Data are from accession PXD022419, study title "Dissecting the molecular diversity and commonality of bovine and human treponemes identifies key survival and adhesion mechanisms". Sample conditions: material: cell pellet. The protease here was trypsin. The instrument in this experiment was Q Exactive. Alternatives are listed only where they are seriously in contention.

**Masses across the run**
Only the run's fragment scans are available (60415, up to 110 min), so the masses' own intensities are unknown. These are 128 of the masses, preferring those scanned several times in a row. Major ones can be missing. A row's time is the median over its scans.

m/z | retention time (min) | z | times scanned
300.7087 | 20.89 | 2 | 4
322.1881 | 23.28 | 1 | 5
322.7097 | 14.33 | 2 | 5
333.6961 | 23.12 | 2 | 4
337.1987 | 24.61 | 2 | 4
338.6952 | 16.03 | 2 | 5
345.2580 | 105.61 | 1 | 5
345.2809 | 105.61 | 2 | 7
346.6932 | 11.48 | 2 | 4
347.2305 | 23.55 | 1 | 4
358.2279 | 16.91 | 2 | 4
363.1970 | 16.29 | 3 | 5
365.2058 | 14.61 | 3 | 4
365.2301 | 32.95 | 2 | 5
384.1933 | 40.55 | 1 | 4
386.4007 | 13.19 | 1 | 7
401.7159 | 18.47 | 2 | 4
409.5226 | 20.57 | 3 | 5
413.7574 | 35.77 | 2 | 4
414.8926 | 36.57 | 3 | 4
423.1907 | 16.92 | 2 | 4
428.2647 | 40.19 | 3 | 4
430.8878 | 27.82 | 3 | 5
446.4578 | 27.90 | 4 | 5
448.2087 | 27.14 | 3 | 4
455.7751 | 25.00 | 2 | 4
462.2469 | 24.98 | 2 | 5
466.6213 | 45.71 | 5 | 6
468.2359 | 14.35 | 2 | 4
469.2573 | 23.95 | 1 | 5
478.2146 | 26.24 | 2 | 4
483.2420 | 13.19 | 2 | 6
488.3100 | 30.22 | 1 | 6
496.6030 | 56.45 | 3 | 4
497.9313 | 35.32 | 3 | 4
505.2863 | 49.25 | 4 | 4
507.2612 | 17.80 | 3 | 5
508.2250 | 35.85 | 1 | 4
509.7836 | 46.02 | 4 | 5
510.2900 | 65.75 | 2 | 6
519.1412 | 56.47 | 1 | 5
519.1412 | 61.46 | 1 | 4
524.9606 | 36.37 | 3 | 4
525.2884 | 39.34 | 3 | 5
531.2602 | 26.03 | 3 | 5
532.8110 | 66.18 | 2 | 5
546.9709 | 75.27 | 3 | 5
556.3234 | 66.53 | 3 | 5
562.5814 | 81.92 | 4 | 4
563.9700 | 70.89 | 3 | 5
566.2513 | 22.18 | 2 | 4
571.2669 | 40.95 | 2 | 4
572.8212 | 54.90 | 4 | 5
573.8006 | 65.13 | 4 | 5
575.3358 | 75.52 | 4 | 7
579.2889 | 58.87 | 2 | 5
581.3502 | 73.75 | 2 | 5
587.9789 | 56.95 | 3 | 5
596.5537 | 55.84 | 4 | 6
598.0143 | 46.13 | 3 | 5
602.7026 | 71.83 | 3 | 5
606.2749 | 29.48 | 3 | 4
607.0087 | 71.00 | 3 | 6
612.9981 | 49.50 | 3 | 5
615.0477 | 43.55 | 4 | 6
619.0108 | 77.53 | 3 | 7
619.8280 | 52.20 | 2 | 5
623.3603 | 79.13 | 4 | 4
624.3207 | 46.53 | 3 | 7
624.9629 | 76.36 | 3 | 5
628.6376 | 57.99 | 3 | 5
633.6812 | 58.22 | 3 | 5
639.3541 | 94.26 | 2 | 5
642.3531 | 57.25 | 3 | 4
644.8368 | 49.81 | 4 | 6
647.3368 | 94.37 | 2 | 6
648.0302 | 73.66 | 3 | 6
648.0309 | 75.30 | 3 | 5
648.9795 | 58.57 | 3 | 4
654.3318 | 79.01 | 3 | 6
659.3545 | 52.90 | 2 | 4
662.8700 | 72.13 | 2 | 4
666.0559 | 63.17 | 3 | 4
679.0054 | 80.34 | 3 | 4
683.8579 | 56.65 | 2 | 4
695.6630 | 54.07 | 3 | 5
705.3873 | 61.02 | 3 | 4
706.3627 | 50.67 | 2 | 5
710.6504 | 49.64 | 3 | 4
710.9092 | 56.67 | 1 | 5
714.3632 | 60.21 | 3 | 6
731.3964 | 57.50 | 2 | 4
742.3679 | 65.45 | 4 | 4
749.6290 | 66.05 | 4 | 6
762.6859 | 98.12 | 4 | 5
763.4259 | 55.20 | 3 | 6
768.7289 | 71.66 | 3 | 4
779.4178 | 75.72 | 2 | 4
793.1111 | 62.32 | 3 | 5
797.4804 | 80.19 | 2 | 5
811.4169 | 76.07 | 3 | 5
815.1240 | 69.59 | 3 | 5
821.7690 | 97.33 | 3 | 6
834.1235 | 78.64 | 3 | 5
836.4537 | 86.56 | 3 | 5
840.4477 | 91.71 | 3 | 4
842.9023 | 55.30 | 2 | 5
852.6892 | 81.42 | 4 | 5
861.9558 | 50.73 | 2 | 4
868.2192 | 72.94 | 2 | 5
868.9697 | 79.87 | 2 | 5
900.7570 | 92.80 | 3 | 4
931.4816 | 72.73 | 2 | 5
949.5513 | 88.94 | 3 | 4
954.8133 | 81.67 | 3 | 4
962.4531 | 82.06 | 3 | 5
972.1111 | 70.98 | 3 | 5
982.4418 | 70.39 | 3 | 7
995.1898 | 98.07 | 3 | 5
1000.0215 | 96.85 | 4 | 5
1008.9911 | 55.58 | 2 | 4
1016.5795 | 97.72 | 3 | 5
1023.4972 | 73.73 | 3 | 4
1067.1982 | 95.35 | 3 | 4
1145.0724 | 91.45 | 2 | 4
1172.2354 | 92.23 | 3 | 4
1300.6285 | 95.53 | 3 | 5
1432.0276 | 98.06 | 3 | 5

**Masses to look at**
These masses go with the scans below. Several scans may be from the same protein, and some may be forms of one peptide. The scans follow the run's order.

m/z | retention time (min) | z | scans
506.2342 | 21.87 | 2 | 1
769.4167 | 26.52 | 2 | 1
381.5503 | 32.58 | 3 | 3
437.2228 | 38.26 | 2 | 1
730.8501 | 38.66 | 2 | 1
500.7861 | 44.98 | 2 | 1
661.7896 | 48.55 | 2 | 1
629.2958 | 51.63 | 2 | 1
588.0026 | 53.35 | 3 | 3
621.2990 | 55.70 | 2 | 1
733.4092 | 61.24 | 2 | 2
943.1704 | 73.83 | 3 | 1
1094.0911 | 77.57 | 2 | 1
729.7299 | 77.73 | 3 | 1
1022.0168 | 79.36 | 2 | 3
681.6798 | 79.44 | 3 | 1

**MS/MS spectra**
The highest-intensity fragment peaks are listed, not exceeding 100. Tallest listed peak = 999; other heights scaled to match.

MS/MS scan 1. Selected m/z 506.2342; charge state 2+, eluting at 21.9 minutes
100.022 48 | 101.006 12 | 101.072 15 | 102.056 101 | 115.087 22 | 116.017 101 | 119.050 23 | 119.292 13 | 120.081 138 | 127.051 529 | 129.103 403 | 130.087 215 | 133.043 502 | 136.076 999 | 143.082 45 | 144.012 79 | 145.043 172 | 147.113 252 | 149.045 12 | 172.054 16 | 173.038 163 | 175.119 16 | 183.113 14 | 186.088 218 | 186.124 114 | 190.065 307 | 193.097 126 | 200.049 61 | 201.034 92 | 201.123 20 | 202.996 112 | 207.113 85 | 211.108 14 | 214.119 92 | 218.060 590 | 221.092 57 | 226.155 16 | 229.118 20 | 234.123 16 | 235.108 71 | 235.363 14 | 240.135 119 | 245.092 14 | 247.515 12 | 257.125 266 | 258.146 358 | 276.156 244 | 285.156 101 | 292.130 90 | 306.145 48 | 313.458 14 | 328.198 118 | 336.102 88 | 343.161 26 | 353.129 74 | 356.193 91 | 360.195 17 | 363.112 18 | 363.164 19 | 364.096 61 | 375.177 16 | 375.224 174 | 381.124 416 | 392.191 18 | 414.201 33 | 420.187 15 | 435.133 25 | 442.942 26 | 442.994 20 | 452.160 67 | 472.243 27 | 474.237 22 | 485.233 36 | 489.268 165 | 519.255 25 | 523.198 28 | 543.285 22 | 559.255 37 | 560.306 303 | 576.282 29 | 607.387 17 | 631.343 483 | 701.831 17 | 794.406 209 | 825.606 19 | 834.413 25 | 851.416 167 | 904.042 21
Matched peaks:
- y1 +K, 147.113
- y2 +E, 276.156
- y3 +V, 375.224
- y4 +N, 489.268
- y5 +A, 560.306
- y6 +A, 631.343
- y7 +Y, 794.406
- b2 +C(cam)G, 218.060
- b3 +Y, 381.124
- b4 +A, 452.160
- b5 +A, 523.198
- y1-H2O, 129.103
- y1-NH3, 130.087
- y2-H2O, 258.146
- y4-NH3, 472.243
- b2-H2O, 200.049
- b3-H2O, 363.112
- a1, 133.043
- a2, 190.065
- a3, 353.129
- internal-AA-CO, 115.087
- internal-AA, 143.082
- internal-AN, 186.088
- internal-NV-CO, 186.124
- internal-GY-CO, 193.097
- internal-VE-CO, 201.123
- internal-YA-CO, 207.113
- internal-VE-H2O, 211.108
- internal-NV, 214.119
- internal-GY, 221.092
- internal-VE, 229.118
- internal-YA, 235.108
- internal-AAN, 257.125
- internal-ANV, 285.156
- internal-GYA, 292.130
- internal-YAA, 306.145
- internal-NVE, 343.161
- internal-AANV, 356.193
- internal-GYAA, 363.164
- internal-ANVE, 414.201
- internal-YAAN, 420.187
- immonium E, 102.056
- immonium Y, 136.076
Proposed sequence: C(cam)GYAANVEK (prob. 99%)
From: Proline--tRNA ligase (proS, A0A0B7H3D2, Treponema phagedenis)

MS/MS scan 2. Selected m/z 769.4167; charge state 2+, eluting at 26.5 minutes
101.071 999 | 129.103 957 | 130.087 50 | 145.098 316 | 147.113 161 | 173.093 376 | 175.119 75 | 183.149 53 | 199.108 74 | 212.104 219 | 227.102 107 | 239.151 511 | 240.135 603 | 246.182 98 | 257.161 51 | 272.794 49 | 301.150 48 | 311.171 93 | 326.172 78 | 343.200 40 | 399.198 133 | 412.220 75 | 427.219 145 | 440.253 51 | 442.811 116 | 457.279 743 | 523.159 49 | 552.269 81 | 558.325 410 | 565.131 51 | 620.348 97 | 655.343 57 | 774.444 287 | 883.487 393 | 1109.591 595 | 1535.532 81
Matched peaks:
- y1 +K, 147.113
- y2 +V, 246.182
- y4 +PN, 457.279
- y5 +T, 558.325
- y8 +PID, 883.487
- y10 +PE, 1109.591
- b2 +TA, 173.093
- b3 +Q, 301.150
- b6 +KPE, 655.343
- y1-H2O, 129.103
- y1-NH3, 130.087
- y3-NH3, 343.200
- y4-NH3, 440.253
- b4-NH3, 412.220
- a2, 145.098
- internal-TP, 199.108
- internal-PN, 212.104
- internal-PE, 227.102
- internal-QK, 257.161
- internal-PNV, 311.171
- internal-PID, 326.172
- internal-PIDT, 427.219
- internal-PEPID, 552.269
- immonium Q, 101.071
Proposed sequence: TAQKPEPIDTPNVK (prob. 99%)
From: Proline--tRNA ligase (proS, A0A0B7H3D2, Treponema phagedenis)

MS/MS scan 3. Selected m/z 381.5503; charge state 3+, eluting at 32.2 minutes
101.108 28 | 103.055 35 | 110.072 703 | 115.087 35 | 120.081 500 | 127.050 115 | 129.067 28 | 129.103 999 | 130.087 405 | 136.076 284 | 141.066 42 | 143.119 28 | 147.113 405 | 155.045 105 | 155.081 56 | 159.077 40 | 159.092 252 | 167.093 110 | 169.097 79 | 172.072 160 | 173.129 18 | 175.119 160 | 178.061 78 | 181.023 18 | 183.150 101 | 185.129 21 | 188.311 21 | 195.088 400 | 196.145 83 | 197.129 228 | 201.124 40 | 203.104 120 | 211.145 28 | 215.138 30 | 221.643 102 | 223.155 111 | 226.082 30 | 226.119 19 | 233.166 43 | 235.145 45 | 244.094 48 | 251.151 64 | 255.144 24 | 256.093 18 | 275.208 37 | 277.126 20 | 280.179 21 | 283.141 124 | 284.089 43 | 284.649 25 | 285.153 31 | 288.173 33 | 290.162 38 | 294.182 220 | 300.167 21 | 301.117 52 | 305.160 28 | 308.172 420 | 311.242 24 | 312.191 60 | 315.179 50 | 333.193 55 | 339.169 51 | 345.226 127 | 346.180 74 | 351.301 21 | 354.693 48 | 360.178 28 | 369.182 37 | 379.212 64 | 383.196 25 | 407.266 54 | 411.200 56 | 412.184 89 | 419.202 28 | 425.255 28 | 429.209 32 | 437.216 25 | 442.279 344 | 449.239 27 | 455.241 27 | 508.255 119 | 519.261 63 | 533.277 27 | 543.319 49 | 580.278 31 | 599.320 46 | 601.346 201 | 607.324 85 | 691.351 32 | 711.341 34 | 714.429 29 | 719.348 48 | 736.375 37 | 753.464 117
Matched peaks:
- y1 +K, 147.113
- y2 +F, 294.182
- y3 +I, 407.266
- y5 +GH, 601.346
- y6 +L, 714.429
- b3 +KGN, 300.167
- b4 +E, 429.209
- b6 +LG, 599.320
- b7 +H, 736.375
- y1-H2O, 129.103
- y1-NH3, 130.087
- b2-NH3, 169.097
- b3-NH3, 283.141
- b4-H2O, 411.200
- b4-NH3, 412.184
- b7-NH3, 719.348
- b7-NH3^2, 360.178
- a1, 101.108
- internal-GNE, 301.117
- internal-LGH, 308.172
- internal-ELGH, 437.216
- internal-GHIF, 455.241
- immonium H, 110.072
- immonium F, 120.081
Proposed sequence: KGNELGHIFK (prob. 99%)
From: Proline--tRNA ligase (proS, A0A0B7H3D2, Treponema phagedenis)

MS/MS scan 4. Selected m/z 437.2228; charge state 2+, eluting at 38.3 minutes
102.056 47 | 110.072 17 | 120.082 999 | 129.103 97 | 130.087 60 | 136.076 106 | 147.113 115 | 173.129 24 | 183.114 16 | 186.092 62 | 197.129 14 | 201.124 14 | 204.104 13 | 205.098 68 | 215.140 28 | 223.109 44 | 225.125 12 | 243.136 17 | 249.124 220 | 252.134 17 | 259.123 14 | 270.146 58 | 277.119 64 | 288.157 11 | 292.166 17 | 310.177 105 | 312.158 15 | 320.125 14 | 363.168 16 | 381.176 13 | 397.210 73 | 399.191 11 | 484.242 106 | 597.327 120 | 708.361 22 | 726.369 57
Matched peaks:
- y1 +K, 147.113
- y2 +Y, 310.177
- y3 +S, 397.210
- y4 +S, 484.242
- y5 +L, 597.327
- y6 +E, 726.369
- b2 +FE, 277.119
- y1-H2O, 129.103
- y1-NH3, 130.087
- y2-H2O, 292.166
- y6-H2O, 708.361
- a2, 249.124
- internal-LS-CO, 173.129
- internal-LS-H2O, 183.114
- internal-LS, 201.124
- internal-EL-CO, 215.140
- internal-EL-H2O, 225.125
- internal-EL, 243.136
- internal-LSS-H2O, 270.146
- internal-LSS, 288.157
- immonium E, 102.056
- immonium F, 120.082
- immonium Y, 136.076
Proposed sequence: FELSSYK (prob. 99%)
From: Proline--tRNA ligase (proS, A0A0B7H3D2, Treponema phagedenis)

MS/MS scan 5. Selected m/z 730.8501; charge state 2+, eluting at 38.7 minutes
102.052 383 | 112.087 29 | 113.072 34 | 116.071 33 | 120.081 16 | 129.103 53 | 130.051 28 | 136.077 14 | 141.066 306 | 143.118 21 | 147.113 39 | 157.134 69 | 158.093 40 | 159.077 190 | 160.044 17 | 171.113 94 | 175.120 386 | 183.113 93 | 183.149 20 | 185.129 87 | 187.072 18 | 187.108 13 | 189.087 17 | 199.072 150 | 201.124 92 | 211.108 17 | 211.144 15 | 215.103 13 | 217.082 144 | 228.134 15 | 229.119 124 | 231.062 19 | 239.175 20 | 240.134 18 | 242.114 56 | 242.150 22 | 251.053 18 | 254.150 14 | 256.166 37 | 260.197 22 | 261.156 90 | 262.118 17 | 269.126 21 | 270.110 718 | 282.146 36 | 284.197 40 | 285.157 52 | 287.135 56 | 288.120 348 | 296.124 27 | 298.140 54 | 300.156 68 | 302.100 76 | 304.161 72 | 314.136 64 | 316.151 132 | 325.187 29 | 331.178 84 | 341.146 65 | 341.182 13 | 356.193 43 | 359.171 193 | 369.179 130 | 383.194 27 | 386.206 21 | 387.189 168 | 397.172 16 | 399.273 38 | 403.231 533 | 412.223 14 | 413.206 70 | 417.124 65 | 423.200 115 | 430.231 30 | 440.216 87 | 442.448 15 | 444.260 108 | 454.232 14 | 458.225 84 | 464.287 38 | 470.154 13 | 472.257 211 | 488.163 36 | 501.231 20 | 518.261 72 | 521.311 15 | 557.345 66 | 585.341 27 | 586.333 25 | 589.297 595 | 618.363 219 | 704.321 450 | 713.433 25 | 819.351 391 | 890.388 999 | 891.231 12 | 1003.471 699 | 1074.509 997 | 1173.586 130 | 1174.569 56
Matched peaks:
- y1 +R, 175.120
- y2 +E, 304.161
- y3 +V, 403.231
- y4 +D, 518.261
- y5 +A, 589.297
- y6 +D, 704.321
- y7 +D, 819.351
- y8 +A, 890.388
- y9 +L, 1003.471
- y10 +A, 1074.509
- y11 +V, 1173.586
- b2 +AS, 159.077
- b3 +E, 288.120
- b4 +V, 387.189
- b5 +A, 458.225
- y1-NH3, 158.093
- y2-NH3, 287.135
- y3-NH3, 386.206
- y4-NH3, 501.231
- b2-H2O, 141.066
- b3-H2O, 270.110
- b4-H2O, 369.179
- b5-H2O, 440.216
- a5, 430.231
- internal-VA-CO, 143.118
- internal-AL-CO, 157.134
- internal-VA, 171.113
- internal-AL, 185.129
- internal-AD, 187.072
- internal-DV-CO, 187.108
- internal-SE-CO, 189.087
- internal-SE-H2O, 199.072
- internal-EV-CO, 201.124
- internal-EV-H2O, 211.108
- internal-DV, 215.103
- internal-SE, 217.082
- internal-EV, 229.119
- internal-DD, 231.062
- internal-ALA, 256.166
- internal-EVA-H2O, 282.146
- internal-VAL, 284.197
- internal-SEV-H2O, 298.140
- internal-EVA, 300.156
- internal-ADD, 302.100
- internal-SEV, 316.151
- internal-DDAD, 417.124
- immonium R-NH3, 112.087
Proposed sequence: ASEVALADDADVER (prob. 99%)
From: Proline--tRNA ligase (proS, A0A0B7H3D2, Treponema phagedenis)

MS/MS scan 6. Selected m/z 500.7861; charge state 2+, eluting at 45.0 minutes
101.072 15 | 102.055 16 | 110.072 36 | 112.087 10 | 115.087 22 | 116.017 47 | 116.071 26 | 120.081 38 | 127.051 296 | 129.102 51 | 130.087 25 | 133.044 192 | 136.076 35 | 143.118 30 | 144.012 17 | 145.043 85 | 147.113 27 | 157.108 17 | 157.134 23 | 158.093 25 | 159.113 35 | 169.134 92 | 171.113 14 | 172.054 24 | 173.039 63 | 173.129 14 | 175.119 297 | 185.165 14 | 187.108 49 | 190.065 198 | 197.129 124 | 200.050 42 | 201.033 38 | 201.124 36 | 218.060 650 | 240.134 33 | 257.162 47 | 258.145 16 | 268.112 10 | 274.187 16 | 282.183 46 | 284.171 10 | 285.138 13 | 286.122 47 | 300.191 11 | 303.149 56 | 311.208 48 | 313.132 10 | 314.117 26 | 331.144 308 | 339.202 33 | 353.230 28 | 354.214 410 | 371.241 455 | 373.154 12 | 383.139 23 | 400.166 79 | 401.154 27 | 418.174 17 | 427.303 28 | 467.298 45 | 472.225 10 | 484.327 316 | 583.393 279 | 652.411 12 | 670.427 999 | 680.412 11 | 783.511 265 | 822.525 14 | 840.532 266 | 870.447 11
Matched peaks:
- y1 +R, 175.119
- y2 +V, 274.187
- y3 +P, 371.241
- y4 +I, 484.327
- y5 +V, 583.393
- y6 +S, 670.427
- y7 +L, 783.511
- y8 +G, 840.532
- b2 +C(cam)G, 218.060
- b3 +L, 331.144
- b4 +S, 418.174
- y1-H2O, 157.108
- y1-NH3, 158.093
- y2-NH3, 257.162
- y3-H2O, 353.230
- y3-NH3, 354.214
- y4-NH3, 467.298
- y6-H2O, 652.411
- y8-H2O, 822.525
- b2-H2O, 200.050
- b3-H2O, 313.132
- b4-H2O, 400.166
- a1, 133.044
- a2, 190.065
- a3, 303.149
- internal-GL-CO, 143.118
- internal-SV-CO, 159.113
- internal-PV-CO, 169.134
- internal-GL, 171.113
- internal-LS-CO, 173.129
- internal-SV, 187.108
- internal-PV, 197.129
- internal-LS, 201.124
- internal-GLS-H2O, 240.134
- internal-GLS, 258.145
- internal-LSV-H2O, 282.183
- internal-LSV, 300.191
- immonium R-NH3, 112.087
Proposed sequence: C(cam)GLSVIPVR (prob. 99%)
From: Proline--tRNA ligase (proS, A0A0B7H3D2, Treponema phagedenis)

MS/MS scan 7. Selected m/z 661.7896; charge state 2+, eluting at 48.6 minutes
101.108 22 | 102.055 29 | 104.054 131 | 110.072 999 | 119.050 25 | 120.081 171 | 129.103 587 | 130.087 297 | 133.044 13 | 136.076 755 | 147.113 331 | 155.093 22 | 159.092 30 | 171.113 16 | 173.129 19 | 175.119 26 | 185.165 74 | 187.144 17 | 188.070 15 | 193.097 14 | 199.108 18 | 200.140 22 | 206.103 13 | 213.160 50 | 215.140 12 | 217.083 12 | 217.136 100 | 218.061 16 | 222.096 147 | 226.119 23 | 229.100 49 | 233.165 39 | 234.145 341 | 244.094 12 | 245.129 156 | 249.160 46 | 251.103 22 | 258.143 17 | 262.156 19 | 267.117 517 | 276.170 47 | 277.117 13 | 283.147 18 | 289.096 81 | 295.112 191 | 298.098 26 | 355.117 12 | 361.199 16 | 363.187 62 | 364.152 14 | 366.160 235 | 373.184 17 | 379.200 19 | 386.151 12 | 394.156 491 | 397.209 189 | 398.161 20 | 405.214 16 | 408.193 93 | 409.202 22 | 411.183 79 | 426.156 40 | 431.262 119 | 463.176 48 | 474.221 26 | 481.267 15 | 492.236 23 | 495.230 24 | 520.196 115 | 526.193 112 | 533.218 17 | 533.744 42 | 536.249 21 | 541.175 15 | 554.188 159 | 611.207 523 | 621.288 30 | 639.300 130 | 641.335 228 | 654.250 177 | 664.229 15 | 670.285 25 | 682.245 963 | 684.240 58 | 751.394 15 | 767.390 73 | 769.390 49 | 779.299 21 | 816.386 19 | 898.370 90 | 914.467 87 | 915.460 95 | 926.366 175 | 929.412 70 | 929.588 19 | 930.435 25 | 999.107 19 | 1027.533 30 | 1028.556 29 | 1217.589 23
Matched peaks:
- y1 +K, 147.113
- y2 +S, 234.145
- y3 +Y, 397.209
- y5 +PF, 641.335
- y7 +GA, 769.390
- y9^2 +HC(cam), 533.744
- b3 +C(pyrocam)LH, 394.156
- b4 +C(cam), 554.188
- b5 +G, 611.207
- b6 +A, 682.245
- b7 +P, 779.299
- b8 +F, 926.366
- y1-H2O, 129.103
- y1-NH3, 130.087
- y3-H2O, 379.200
- b6-H2O, 664.229
- a2, 229.100
- a3, 366.160
- a4, 526.193
- a6, 654.250
- a8, 898.370
- internal-PF-CO, 217.136
- internal-C(cam)G, 218.061
- internal-GAP, 226.119
- internal-PF, 245.129
- internal-YS, 251.103
- internal-C(cam)GA, 289.096
- internal-HC(cam), 298.098
- internal-HC(cam)G, 355.117
- internal-C(cam)GAP, 386.151
- internal-PFY, 408.193
- internal-LHC(cam), 411.183
- internal-HC(cam)GA, 426.156
- immonium K, 101.108
- immonium H, 110.072
- immonium F, 120.081
- immonium C(cam), 133.044
- immonium Y, 136.076
Proposed sequence: C(pyrocam)LHC(cam)GAPFYSK (prob. 75%)
From: Proline--tRNA ligase (proS, A0A0B7H3D2, Treponema phagedenis), if the peptide is right

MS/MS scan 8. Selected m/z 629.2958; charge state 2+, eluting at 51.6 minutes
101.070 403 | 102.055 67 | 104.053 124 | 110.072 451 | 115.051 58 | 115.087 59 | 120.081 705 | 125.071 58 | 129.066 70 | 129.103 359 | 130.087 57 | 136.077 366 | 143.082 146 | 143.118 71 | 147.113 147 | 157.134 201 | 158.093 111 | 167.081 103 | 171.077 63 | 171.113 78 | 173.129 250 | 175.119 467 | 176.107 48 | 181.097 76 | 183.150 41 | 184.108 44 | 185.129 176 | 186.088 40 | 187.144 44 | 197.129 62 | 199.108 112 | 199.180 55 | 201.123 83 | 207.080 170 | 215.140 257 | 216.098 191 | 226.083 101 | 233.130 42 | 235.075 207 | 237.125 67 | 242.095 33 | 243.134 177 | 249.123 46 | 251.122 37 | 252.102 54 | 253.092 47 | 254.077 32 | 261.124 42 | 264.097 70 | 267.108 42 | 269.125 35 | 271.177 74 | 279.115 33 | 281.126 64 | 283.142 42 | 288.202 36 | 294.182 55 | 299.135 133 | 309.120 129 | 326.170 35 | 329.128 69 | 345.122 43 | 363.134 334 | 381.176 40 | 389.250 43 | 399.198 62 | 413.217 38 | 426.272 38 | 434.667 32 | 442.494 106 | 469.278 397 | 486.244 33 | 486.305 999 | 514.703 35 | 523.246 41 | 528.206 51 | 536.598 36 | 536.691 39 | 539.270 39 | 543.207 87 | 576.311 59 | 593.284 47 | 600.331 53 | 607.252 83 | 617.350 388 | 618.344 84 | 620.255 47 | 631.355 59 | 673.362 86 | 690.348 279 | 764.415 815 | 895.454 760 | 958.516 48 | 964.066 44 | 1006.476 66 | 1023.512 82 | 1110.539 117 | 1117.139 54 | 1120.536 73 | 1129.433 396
Matched peaks:
- y1 +R, 175.119
- y2 +L, 288.202
- y3 +T, 389.250
- y4 +P, 486.305
- y5 +M, 617.350
- y6 +F, 764.415
- y7 +M, 895.454
- y8 +Q, 1023.512
- y9 +S, 1110.539
- b2 +M(ox)S, 235.075
- b3 +Q, 363.134
- y1-NH3, 158.093
- y2-NH3, 271.177
- y4-NH3, 469.278
- b2-CH4SO, 171.077
- b3-CH4SO, 299.135
- b3-H2O, 345.122
- a2, 207.080
- internal-PT-CO, 171.113
- internal-PT-H2O, 181.097
- internal-TL-CO, 187.144
- internal-TL-H2O, 197.129
- internal-PT, 199.108
- internal-TL, 215.140
- internal-SQ, 216.098
- internal-MF-CO, 251.122
- internal-MF, 279.115
- immonium Q, 101.070
- immonium M, 104.053
- immonium F, 120.081
Proposed sequence: M(ox)SQMFMPTLR (prob. 99%)
From: Proline--tRNA ligase (proS, A0A0B7H3D2, Treponema phagedenis)

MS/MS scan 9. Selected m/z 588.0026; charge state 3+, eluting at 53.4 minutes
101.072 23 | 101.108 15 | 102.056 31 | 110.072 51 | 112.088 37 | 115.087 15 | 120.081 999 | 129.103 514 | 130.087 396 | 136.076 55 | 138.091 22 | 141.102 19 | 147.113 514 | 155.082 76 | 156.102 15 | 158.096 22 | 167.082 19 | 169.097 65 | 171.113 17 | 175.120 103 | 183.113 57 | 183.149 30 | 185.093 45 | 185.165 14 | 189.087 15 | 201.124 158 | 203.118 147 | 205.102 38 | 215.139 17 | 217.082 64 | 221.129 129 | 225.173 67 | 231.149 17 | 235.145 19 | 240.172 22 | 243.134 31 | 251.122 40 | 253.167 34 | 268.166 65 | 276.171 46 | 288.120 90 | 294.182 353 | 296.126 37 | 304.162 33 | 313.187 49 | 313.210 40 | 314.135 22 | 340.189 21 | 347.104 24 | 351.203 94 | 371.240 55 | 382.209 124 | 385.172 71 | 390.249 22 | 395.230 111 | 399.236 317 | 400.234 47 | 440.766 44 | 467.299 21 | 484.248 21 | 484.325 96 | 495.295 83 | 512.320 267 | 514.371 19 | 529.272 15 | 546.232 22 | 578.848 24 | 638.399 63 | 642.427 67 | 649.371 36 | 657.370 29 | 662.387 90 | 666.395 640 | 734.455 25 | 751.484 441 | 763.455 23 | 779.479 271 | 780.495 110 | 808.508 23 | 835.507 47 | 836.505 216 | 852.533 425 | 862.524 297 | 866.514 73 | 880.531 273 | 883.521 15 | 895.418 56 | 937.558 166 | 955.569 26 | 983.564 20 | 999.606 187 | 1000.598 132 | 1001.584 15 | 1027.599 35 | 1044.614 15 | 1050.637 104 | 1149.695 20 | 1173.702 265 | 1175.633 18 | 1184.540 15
Matched peaks:
- y1 +R, 175.120
- y4 +LLL, 514.371
- y5 +Q, 642.427
- y6 +H, 779.479
- y6^2, 390.249
- y7 +S, 866.514
- y8 +A, 937.558
- y9 +I, 1050.637
- y10 +V, 1149.695
- y5-NH3^2, 313.210
- y12-H2O^2, 666.395
- a1, 102.056
- a2, 201.124
- immonium Q, 101.072
- immonium H, 110.072
- immonium R-NH3, 112.088
Proposed sequence: EVPSEAVIASHQLLLR (prob. 99%)
From: Proline--tRNA ligase (proS, A0A0B7H3D2, Treponema phagedenis)
Further peaks fit a co-eluting peptide: RIEIPGLTFK (2+, m/z 587.36): y1 147.113, y2 294.182, y3 395.230, b3 399.236, b4 512.320, y6 662.387

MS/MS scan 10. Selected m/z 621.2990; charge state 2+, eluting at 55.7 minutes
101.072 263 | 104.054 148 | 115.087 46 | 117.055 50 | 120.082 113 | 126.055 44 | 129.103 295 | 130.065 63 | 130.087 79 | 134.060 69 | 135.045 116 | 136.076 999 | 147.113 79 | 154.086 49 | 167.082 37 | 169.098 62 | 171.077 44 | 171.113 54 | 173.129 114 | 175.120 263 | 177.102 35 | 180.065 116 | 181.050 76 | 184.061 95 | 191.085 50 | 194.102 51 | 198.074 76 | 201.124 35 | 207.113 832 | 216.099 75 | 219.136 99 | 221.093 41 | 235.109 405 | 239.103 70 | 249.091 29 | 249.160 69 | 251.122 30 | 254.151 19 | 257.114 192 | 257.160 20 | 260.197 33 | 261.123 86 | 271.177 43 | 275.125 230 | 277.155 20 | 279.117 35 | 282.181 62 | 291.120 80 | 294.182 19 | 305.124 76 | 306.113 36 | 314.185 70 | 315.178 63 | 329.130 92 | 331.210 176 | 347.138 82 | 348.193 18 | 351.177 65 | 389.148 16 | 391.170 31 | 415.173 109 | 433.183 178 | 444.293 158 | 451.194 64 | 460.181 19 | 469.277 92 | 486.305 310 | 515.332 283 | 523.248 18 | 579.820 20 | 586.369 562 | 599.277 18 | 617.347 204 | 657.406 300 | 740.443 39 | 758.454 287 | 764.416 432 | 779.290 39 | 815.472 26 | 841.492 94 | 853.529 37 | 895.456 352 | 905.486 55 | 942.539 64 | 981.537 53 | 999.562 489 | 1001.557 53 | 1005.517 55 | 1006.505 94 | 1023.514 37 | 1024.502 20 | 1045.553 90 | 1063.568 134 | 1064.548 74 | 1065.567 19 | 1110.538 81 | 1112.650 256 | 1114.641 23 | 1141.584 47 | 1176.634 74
Relative to scan 8, the neutral mass is about 15.99 Da lighter. The peaks in common include that scan's y1, y4, y5, y6, y7, y8 and y9. Shifted by that mass: that scan's b3 to 347.138.
Matched peaks:
- y1 +R, 175.120
- y4 +PTL, 486.305
- y5 +M, 617.347
- y6 +F, 764.416
- y7 +M, 895.456
- y8 +Q, 1023.514
- y9 +S, 1110.538
- b3 +MSQ, 347.138
- y2-NH3, 271.177
- y4-NH3, 469.277
- b3-H2O, 329.130
- a2, 191.085
- immonium Q, 101.072
- immonium M, 104.054
- immonium F, 120.082
Proposed sequence: MSQMFMPTLR (prob. 99%)
From: Proline--tRNA ligase (proS, A0A0B7H3D2, Treponema phagedenis)

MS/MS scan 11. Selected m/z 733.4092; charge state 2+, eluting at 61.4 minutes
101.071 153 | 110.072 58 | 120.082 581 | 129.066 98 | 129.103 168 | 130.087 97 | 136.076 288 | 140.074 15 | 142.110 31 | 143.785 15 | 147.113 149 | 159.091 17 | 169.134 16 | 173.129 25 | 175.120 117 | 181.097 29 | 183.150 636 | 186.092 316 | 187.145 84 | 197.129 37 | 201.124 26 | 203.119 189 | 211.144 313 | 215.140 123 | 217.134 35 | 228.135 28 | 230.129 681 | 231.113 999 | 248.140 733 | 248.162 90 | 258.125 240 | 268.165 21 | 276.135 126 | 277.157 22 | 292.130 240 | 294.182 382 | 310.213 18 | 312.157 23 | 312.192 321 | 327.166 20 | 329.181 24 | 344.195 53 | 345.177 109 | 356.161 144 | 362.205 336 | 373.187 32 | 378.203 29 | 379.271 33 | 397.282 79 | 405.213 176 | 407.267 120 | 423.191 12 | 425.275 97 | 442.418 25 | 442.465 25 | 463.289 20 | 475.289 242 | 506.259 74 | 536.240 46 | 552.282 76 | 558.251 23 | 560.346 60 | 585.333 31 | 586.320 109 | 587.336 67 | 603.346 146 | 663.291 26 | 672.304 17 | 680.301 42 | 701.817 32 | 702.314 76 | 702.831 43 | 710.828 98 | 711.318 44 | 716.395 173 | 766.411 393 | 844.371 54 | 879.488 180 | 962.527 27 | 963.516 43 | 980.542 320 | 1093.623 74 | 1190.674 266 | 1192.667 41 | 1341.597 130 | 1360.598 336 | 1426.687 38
Matched peaks:
- y1 +K, 147.113
- y2 +T, 248.162
- y3 +N, 362.205
- y4 +I, 475.289
- y5 +Q, 603.346
- y6 +Y, 766.411
- y7 +L, 879.488
- y8 +T, 980.542
- y9 +L, 1093.623
- y10 +P, 1190.674
- b2 +QF, 276.135
- b3 +P, 373.187
- y1-H2O, 129.103
- y1-NH3, 130.087
- y3-H2O, 344.195
- y3-NH3, 345.177
- y5-H2O, 585.333
- y5-NH3, 586.320
- y8-H2O, 962.527
- y8-NH3, 963.516
- y10-NH3^2, 587.336
- b2-H2O, 258.125
- b3-NH3, 356.161
- a1, 101.071
- a2, 248.140
- internal-PL-CO, 183.150
- internal-LT-CO, 187.145
- internal-LT-H2O, 197.129
- internal-PL, 211.144
- internal-LT, 215.140
- internal-IN, 228.135
- internal-LY, 277.157
- internal-YQ, 292.130
- internal-PLT-H2O, 294.182
- internal-PLT, 312.192
- internal-INT, 329.181
- internal-TLY, 378.203
- internal-LYQ, 405.213
- internal-PLTL, 425.275
- internal-TLYQ, 506.259
- internal-PLTLYQ, 716.395
- immonium F, 120.082
- immonium Y, 136.076
Proposed sequence: QFPLTLYQINTK (prob. 99%)
From: Proline--tRNA ligase (proS, A0A0B7H3D2, Treponema phagedenis)

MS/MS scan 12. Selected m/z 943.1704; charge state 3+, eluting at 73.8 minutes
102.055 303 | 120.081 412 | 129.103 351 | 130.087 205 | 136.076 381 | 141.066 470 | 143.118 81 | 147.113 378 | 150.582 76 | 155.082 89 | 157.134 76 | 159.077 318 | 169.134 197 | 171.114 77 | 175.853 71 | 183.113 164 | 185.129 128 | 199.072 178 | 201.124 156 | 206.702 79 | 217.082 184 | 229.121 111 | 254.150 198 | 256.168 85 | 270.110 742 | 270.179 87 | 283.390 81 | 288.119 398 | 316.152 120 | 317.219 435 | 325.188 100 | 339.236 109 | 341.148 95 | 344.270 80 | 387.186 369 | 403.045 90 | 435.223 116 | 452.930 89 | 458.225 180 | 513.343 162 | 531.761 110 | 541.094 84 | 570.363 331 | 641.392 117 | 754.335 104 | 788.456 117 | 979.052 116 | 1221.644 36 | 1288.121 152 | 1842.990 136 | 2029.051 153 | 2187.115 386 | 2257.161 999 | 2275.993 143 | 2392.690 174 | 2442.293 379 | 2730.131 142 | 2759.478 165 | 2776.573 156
Relative to scan 5, this peptide measures about 1366.80 Da heavier. Shared peaks include that scan's b2, b3, b4 and b5. Shifted by that mass: that scan's y8 to 2257.161 (y23 here).
Matched peaks:
- y1 +K, 147.113
- y3 +GL, 317.219
- y5 +PV, 513.343
- y6 +G, 570.363
- y7 +A, 641.392
- y8 +F, 788.456
- y23, 2257.161
- b2 +AS, 159.077
- b3 +E, 288.119
- b4 +V, 387.186
- b5 +A, 458.225
- b22, 2187.115
- y1-H2O, 129.103
- y1-NH3, 130.087
- b2-H2O, 141.066
- b3-H2O, 270.110
- internal-VA-CO, 143.118
- internal-GP, 155.082
- internal-AL-CO, 157.134
- internal-VA, 171.114
- internal-AL, 185.129
- internal-SE-H2O, 199.072
- internal-EV-CO, 201.124
- internal-SE, 217.082
- internal-EV, 229.121
- internal-GPV, 254.150
- internal-ALA, 256.168
- internal-AVV, 270.179
- internal-SEV, 316.152
- internal-AGPV, 325.188
- immonium E, 102.055
- immonium F, 120.081
Proposed sequence: ASEVALADDADVERITGAVVGFAGPVGLK (prob. 90%)
From: Proline--tRNA ligase (proS, A0A0B7H3D2, Treponema phagedenis)

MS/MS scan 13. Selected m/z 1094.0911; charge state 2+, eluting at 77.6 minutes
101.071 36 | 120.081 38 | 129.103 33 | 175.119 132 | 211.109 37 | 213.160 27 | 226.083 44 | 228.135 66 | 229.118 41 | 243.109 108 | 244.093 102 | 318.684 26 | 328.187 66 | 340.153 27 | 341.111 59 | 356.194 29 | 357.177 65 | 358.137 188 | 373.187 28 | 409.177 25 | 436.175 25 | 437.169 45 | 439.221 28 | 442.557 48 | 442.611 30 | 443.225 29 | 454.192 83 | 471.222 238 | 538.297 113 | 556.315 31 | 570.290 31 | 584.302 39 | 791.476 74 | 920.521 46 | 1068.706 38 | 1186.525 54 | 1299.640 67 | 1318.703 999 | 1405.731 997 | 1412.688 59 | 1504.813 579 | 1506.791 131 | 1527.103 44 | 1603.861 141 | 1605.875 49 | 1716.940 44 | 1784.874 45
Matched peaks:
- y1 +R, 175.119
- y7, 791.476
- y8 +E, 920.521
- y12, 1318.703
- y13 +S, 1405.731
- y14 +V, 1504.813
- y15 +V, 1603.861
- y16 +L, 1716.940
- b2 +LN, 228.135
- b3 +Q, 356.194
- b4 +D, 471.222
- b5 +L, 584.302
- b2-NH3, 211.109
- b4-NH3, 454.192
- a4, 443.225
- internal-LV, 213.160
- internal-DL, 229.118
- internal-NQ, 243.109
- internal-QD, 244.093
- internal-DLV, 328.187
- internal-QDL, 357.177
- internal-NQD, 358.137
- immonium Q, 101.071
- immonium F, 120.081
Proposed sequence: LNQDLVVSPTAEEAFTALLR (prob. 99%)
From: Proline--tRNA ligase (proS, A0A0B7H3D2, Treponema phagedenis)

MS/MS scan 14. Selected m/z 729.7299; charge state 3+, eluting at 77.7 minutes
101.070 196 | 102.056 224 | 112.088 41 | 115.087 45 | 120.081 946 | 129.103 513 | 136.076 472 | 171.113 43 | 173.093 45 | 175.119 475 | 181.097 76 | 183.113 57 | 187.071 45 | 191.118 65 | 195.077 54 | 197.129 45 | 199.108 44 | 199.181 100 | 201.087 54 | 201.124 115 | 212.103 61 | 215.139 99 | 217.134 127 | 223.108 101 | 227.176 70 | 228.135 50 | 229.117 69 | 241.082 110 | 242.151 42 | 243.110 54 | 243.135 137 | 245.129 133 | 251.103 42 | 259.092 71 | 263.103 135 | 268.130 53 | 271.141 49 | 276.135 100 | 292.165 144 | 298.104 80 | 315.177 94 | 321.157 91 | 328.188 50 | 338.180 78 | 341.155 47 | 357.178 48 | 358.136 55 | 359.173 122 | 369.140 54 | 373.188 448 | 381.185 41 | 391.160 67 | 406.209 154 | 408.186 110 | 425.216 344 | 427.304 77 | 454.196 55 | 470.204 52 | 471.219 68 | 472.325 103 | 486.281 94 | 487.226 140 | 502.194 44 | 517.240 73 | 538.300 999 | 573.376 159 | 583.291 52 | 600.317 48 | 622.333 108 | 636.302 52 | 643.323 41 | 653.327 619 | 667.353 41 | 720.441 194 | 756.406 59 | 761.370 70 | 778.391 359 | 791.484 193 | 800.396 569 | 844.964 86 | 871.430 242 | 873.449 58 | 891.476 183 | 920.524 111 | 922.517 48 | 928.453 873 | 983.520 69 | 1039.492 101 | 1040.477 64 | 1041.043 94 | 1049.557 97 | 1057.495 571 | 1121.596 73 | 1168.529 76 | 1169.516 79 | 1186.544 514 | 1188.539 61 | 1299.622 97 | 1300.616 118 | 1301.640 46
The same neutral mass as scan 13, in a different charge state and at about the same time. The peaks in common include scan 13's b2, b4, y1, y7 and y8.
Matched peaks:
- y1 +R, 175.119
- y4 +ALL, 472.325
- y5 +T, 573.376
- y6 +F, 720.441
- y7 +A, 791.484
- y8 +E, 920.524
- y9 +E, 1049.557
- b2 +LN, 228.135
- b4 +QD, 471.219
- b3-H2O, 338.180
- b4-NH3, 454.196
- b11-NH3, 1121.596
- immonium Q, 101.070
- immonium E, 102.056
- immonium R-NH3, 112.088
- immonium F, 120.081
Proposed sequence: LNQDLVVSPTAEEAFTALLR (prob. 90%)
From: Proline--tRNA ligase (proS, A0A0B7H3D2, Treponema phagedenis)
Further peaks fit a co-eluting peptide: YKNPFQILEEGAFDISYR (3+, m/z 730.70): b2 292.165, b3 406.209, y3 425.216, y4 538.300, y5 653.327, b6 778.391, y6 800.396, y7 871.430, b7 891.476, y8 928.453, y9 1057.495, y10 1186.544, y11 1299.622

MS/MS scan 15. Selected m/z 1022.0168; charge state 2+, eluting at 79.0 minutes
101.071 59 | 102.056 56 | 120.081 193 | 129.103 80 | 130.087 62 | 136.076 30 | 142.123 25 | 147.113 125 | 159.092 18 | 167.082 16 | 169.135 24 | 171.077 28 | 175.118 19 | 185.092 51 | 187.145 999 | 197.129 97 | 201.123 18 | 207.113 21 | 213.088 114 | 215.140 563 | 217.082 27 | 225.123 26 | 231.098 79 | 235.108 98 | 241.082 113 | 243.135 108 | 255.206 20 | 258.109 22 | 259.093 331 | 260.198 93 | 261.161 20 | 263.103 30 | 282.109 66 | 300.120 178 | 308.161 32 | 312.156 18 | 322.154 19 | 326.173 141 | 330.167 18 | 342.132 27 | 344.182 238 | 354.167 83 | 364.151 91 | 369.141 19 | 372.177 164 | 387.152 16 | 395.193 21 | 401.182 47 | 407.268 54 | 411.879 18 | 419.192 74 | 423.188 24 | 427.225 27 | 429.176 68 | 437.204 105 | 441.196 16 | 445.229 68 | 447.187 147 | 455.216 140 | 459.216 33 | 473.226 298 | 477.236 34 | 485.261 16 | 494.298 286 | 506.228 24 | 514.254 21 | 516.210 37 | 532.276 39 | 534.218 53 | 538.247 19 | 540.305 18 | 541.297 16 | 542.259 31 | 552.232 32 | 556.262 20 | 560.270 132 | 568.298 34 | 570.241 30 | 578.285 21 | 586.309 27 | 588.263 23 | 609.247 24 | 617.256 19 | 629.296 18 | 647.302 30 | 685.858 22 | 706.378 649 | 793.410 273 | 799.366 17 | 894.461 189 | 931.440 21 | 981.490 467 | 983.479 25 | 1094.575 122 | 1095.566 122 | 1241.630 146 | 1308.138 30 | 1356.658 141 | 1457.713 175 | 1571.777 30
Matched peaks:
- y1 +K, 147.113
- y2 +I, 260.198
- y3 +F, 407.268
- y4 +S, 494.298
- y6 +PD, 706.378
- y7 +S, 793.410
- y8 +T, 894.461
- y9 +S, 981.490
- y10 +L, 1094.575
- y12 +DF, 1356.658
- y13 +T, 1457.713
- b2 +TI, 215.140
- b3 +E, 344.182
- b4 +E, 473.226
- b5 +L, 586.309
- y1-H2O, 129.103
- y1-NH3, 130.087
- b2-H2O, 197.129
- b3-H2O, 326.173
- b4-H2O, 455.216
- b5-H2O, 568.298
- b8-H2O, 931.440
- a2, 187.145
- a4, 445.229
- internal-SP-H2O, 167.082
- internal-SP, 185.092
- internal-LS, 201.123
- internal-SF-CO, 207.113
- internal-PD, 213.088
- internal-TD, 217.082
- internal-IE-H2O, 225.123
- internal-EE-CO, 231.098
- internal-SF, 235.108
- internal-EE-H2O, 241.082
- internal-IE, 243.135
- internal-EE, 259.093
- internal-FL, 261.161
- internal-DF, 263.103
- internal-SPD-H2O, 282.109
- internal-SPD, 300.120
- internal-LTD-H2O, 312.156
- internal-LTD, 330.167
- internal-IEE-H2O, 354.167
- internal-TDF, 364.151
- internal-IEE, 372.177
- internal-SPDS, 387.152
- internal-PDSF, 447.187
- internal-LTDF, 477.236
- internal-IEEL, 485.261
- internal-PDSFI, 560.270
- immonium E, 102.056
- immonium F, 120.081
Proposed sequence: TIEELTDFLSTSPDSFIK (prob. 99%)
From: Proline--tRNA ligase (proS, A0A0B7H3D2, Treponema phagedenis)

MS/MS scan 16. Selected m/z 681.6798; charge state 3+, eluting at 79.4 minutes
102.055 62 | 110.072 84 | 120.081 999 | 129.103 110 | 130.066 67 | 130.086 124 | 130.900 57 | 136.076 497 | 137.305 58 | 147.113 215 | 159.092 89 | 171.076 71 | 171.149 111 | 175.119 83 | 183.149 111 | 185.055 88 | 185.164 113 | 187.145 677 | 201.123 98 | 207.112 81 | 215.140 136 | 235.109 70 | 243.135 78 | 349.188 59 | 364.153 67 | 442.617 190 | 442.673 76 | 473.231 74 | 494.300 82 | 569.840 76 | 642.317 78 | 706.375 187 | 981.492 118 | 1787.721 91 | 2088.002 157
Same neutral mass as scan 15, in a different charge state and at about the same time. Shared peaks include scan 15's b2, b4, y1, y4, y6 and y9.
Matched peaks:
- y1 +K, 147.113
- y4 +SFI, 494.300
- y6 +PD, 706.375
- y9 +STS, 981.492
- b2 +TI, 215.140
- b4 +EE, 473.231
- y1-H2O, 129.103
- y1-NH3, 130.086
- a2, 187.145
- internal-LS, 201.123
- internal-SF-CO, 207.112
- internal-SF, 235.109
- internal-IE, 243.135
- internal-TDF, 364.153
- immonium E, 102.055
- immonium F, 120.081
Proposed sequence: TIEELTDFLSTSPDSFIK (prob. 90%)
From: Proline--tRNA ligase (proS, A0A0B7H3D2, Treponema phagedenis)

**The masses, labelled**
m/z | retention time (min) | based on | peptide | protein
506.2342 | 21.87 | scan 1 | C(cam)GYAANVEK | proS
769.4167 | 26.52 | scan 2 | TAQKPEPIDTPNVK | proS
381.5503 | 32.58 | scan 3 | KGNELGHIFK | proS
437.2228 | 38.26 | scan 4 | FELSSYK | proS
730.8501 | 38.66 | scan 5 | ASEVALADDADVER | proS
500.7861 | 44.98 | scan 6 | C(cam)GLSVIPVR | proS
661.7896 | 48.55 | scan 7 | C(pyrocam)LHC(cam)GAPFYSK (uncertain) | proS, if the peptide is right
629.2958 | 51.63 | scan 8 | M(ox)SQMFMPTLR | proS
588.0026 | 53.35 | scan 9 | EVPSEAVIASHQLLLR | proS
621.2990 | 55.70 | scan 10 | MSQMFMPTLR | proS
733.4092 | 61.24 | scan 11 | QFPLTLYQINTK | proS
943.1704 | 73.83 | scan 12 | ASEVALADDADVERITGAVVGFAGPVGLK | proS
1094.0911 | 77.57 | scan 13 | LNQDLVVSPTAEEAFTALLR | proS
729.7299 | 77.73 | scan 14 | LNQDLVVSPTAEEAFTALLR | proS
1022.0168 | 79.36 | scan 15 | TIEELTDFLSTSPDSFIK | proS
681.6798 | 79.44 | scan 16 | TIEELTDFLSTSPDSFIK | proS

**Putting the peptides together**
- Scans 1, 2, 3, 4, 5, 6, 8, 9, 10, 11, 12, 13, 14, 15 and 16: 12 peptides of Proline--tRNA ligase (proS, A0A0B7H3D2, Treponema phagedenis). These scans cover residues 3-28, 100-138, 188-196, 227-235, 249-280, 318-346 and 410-419 of its 576 residues. Scan 7 may belong here too.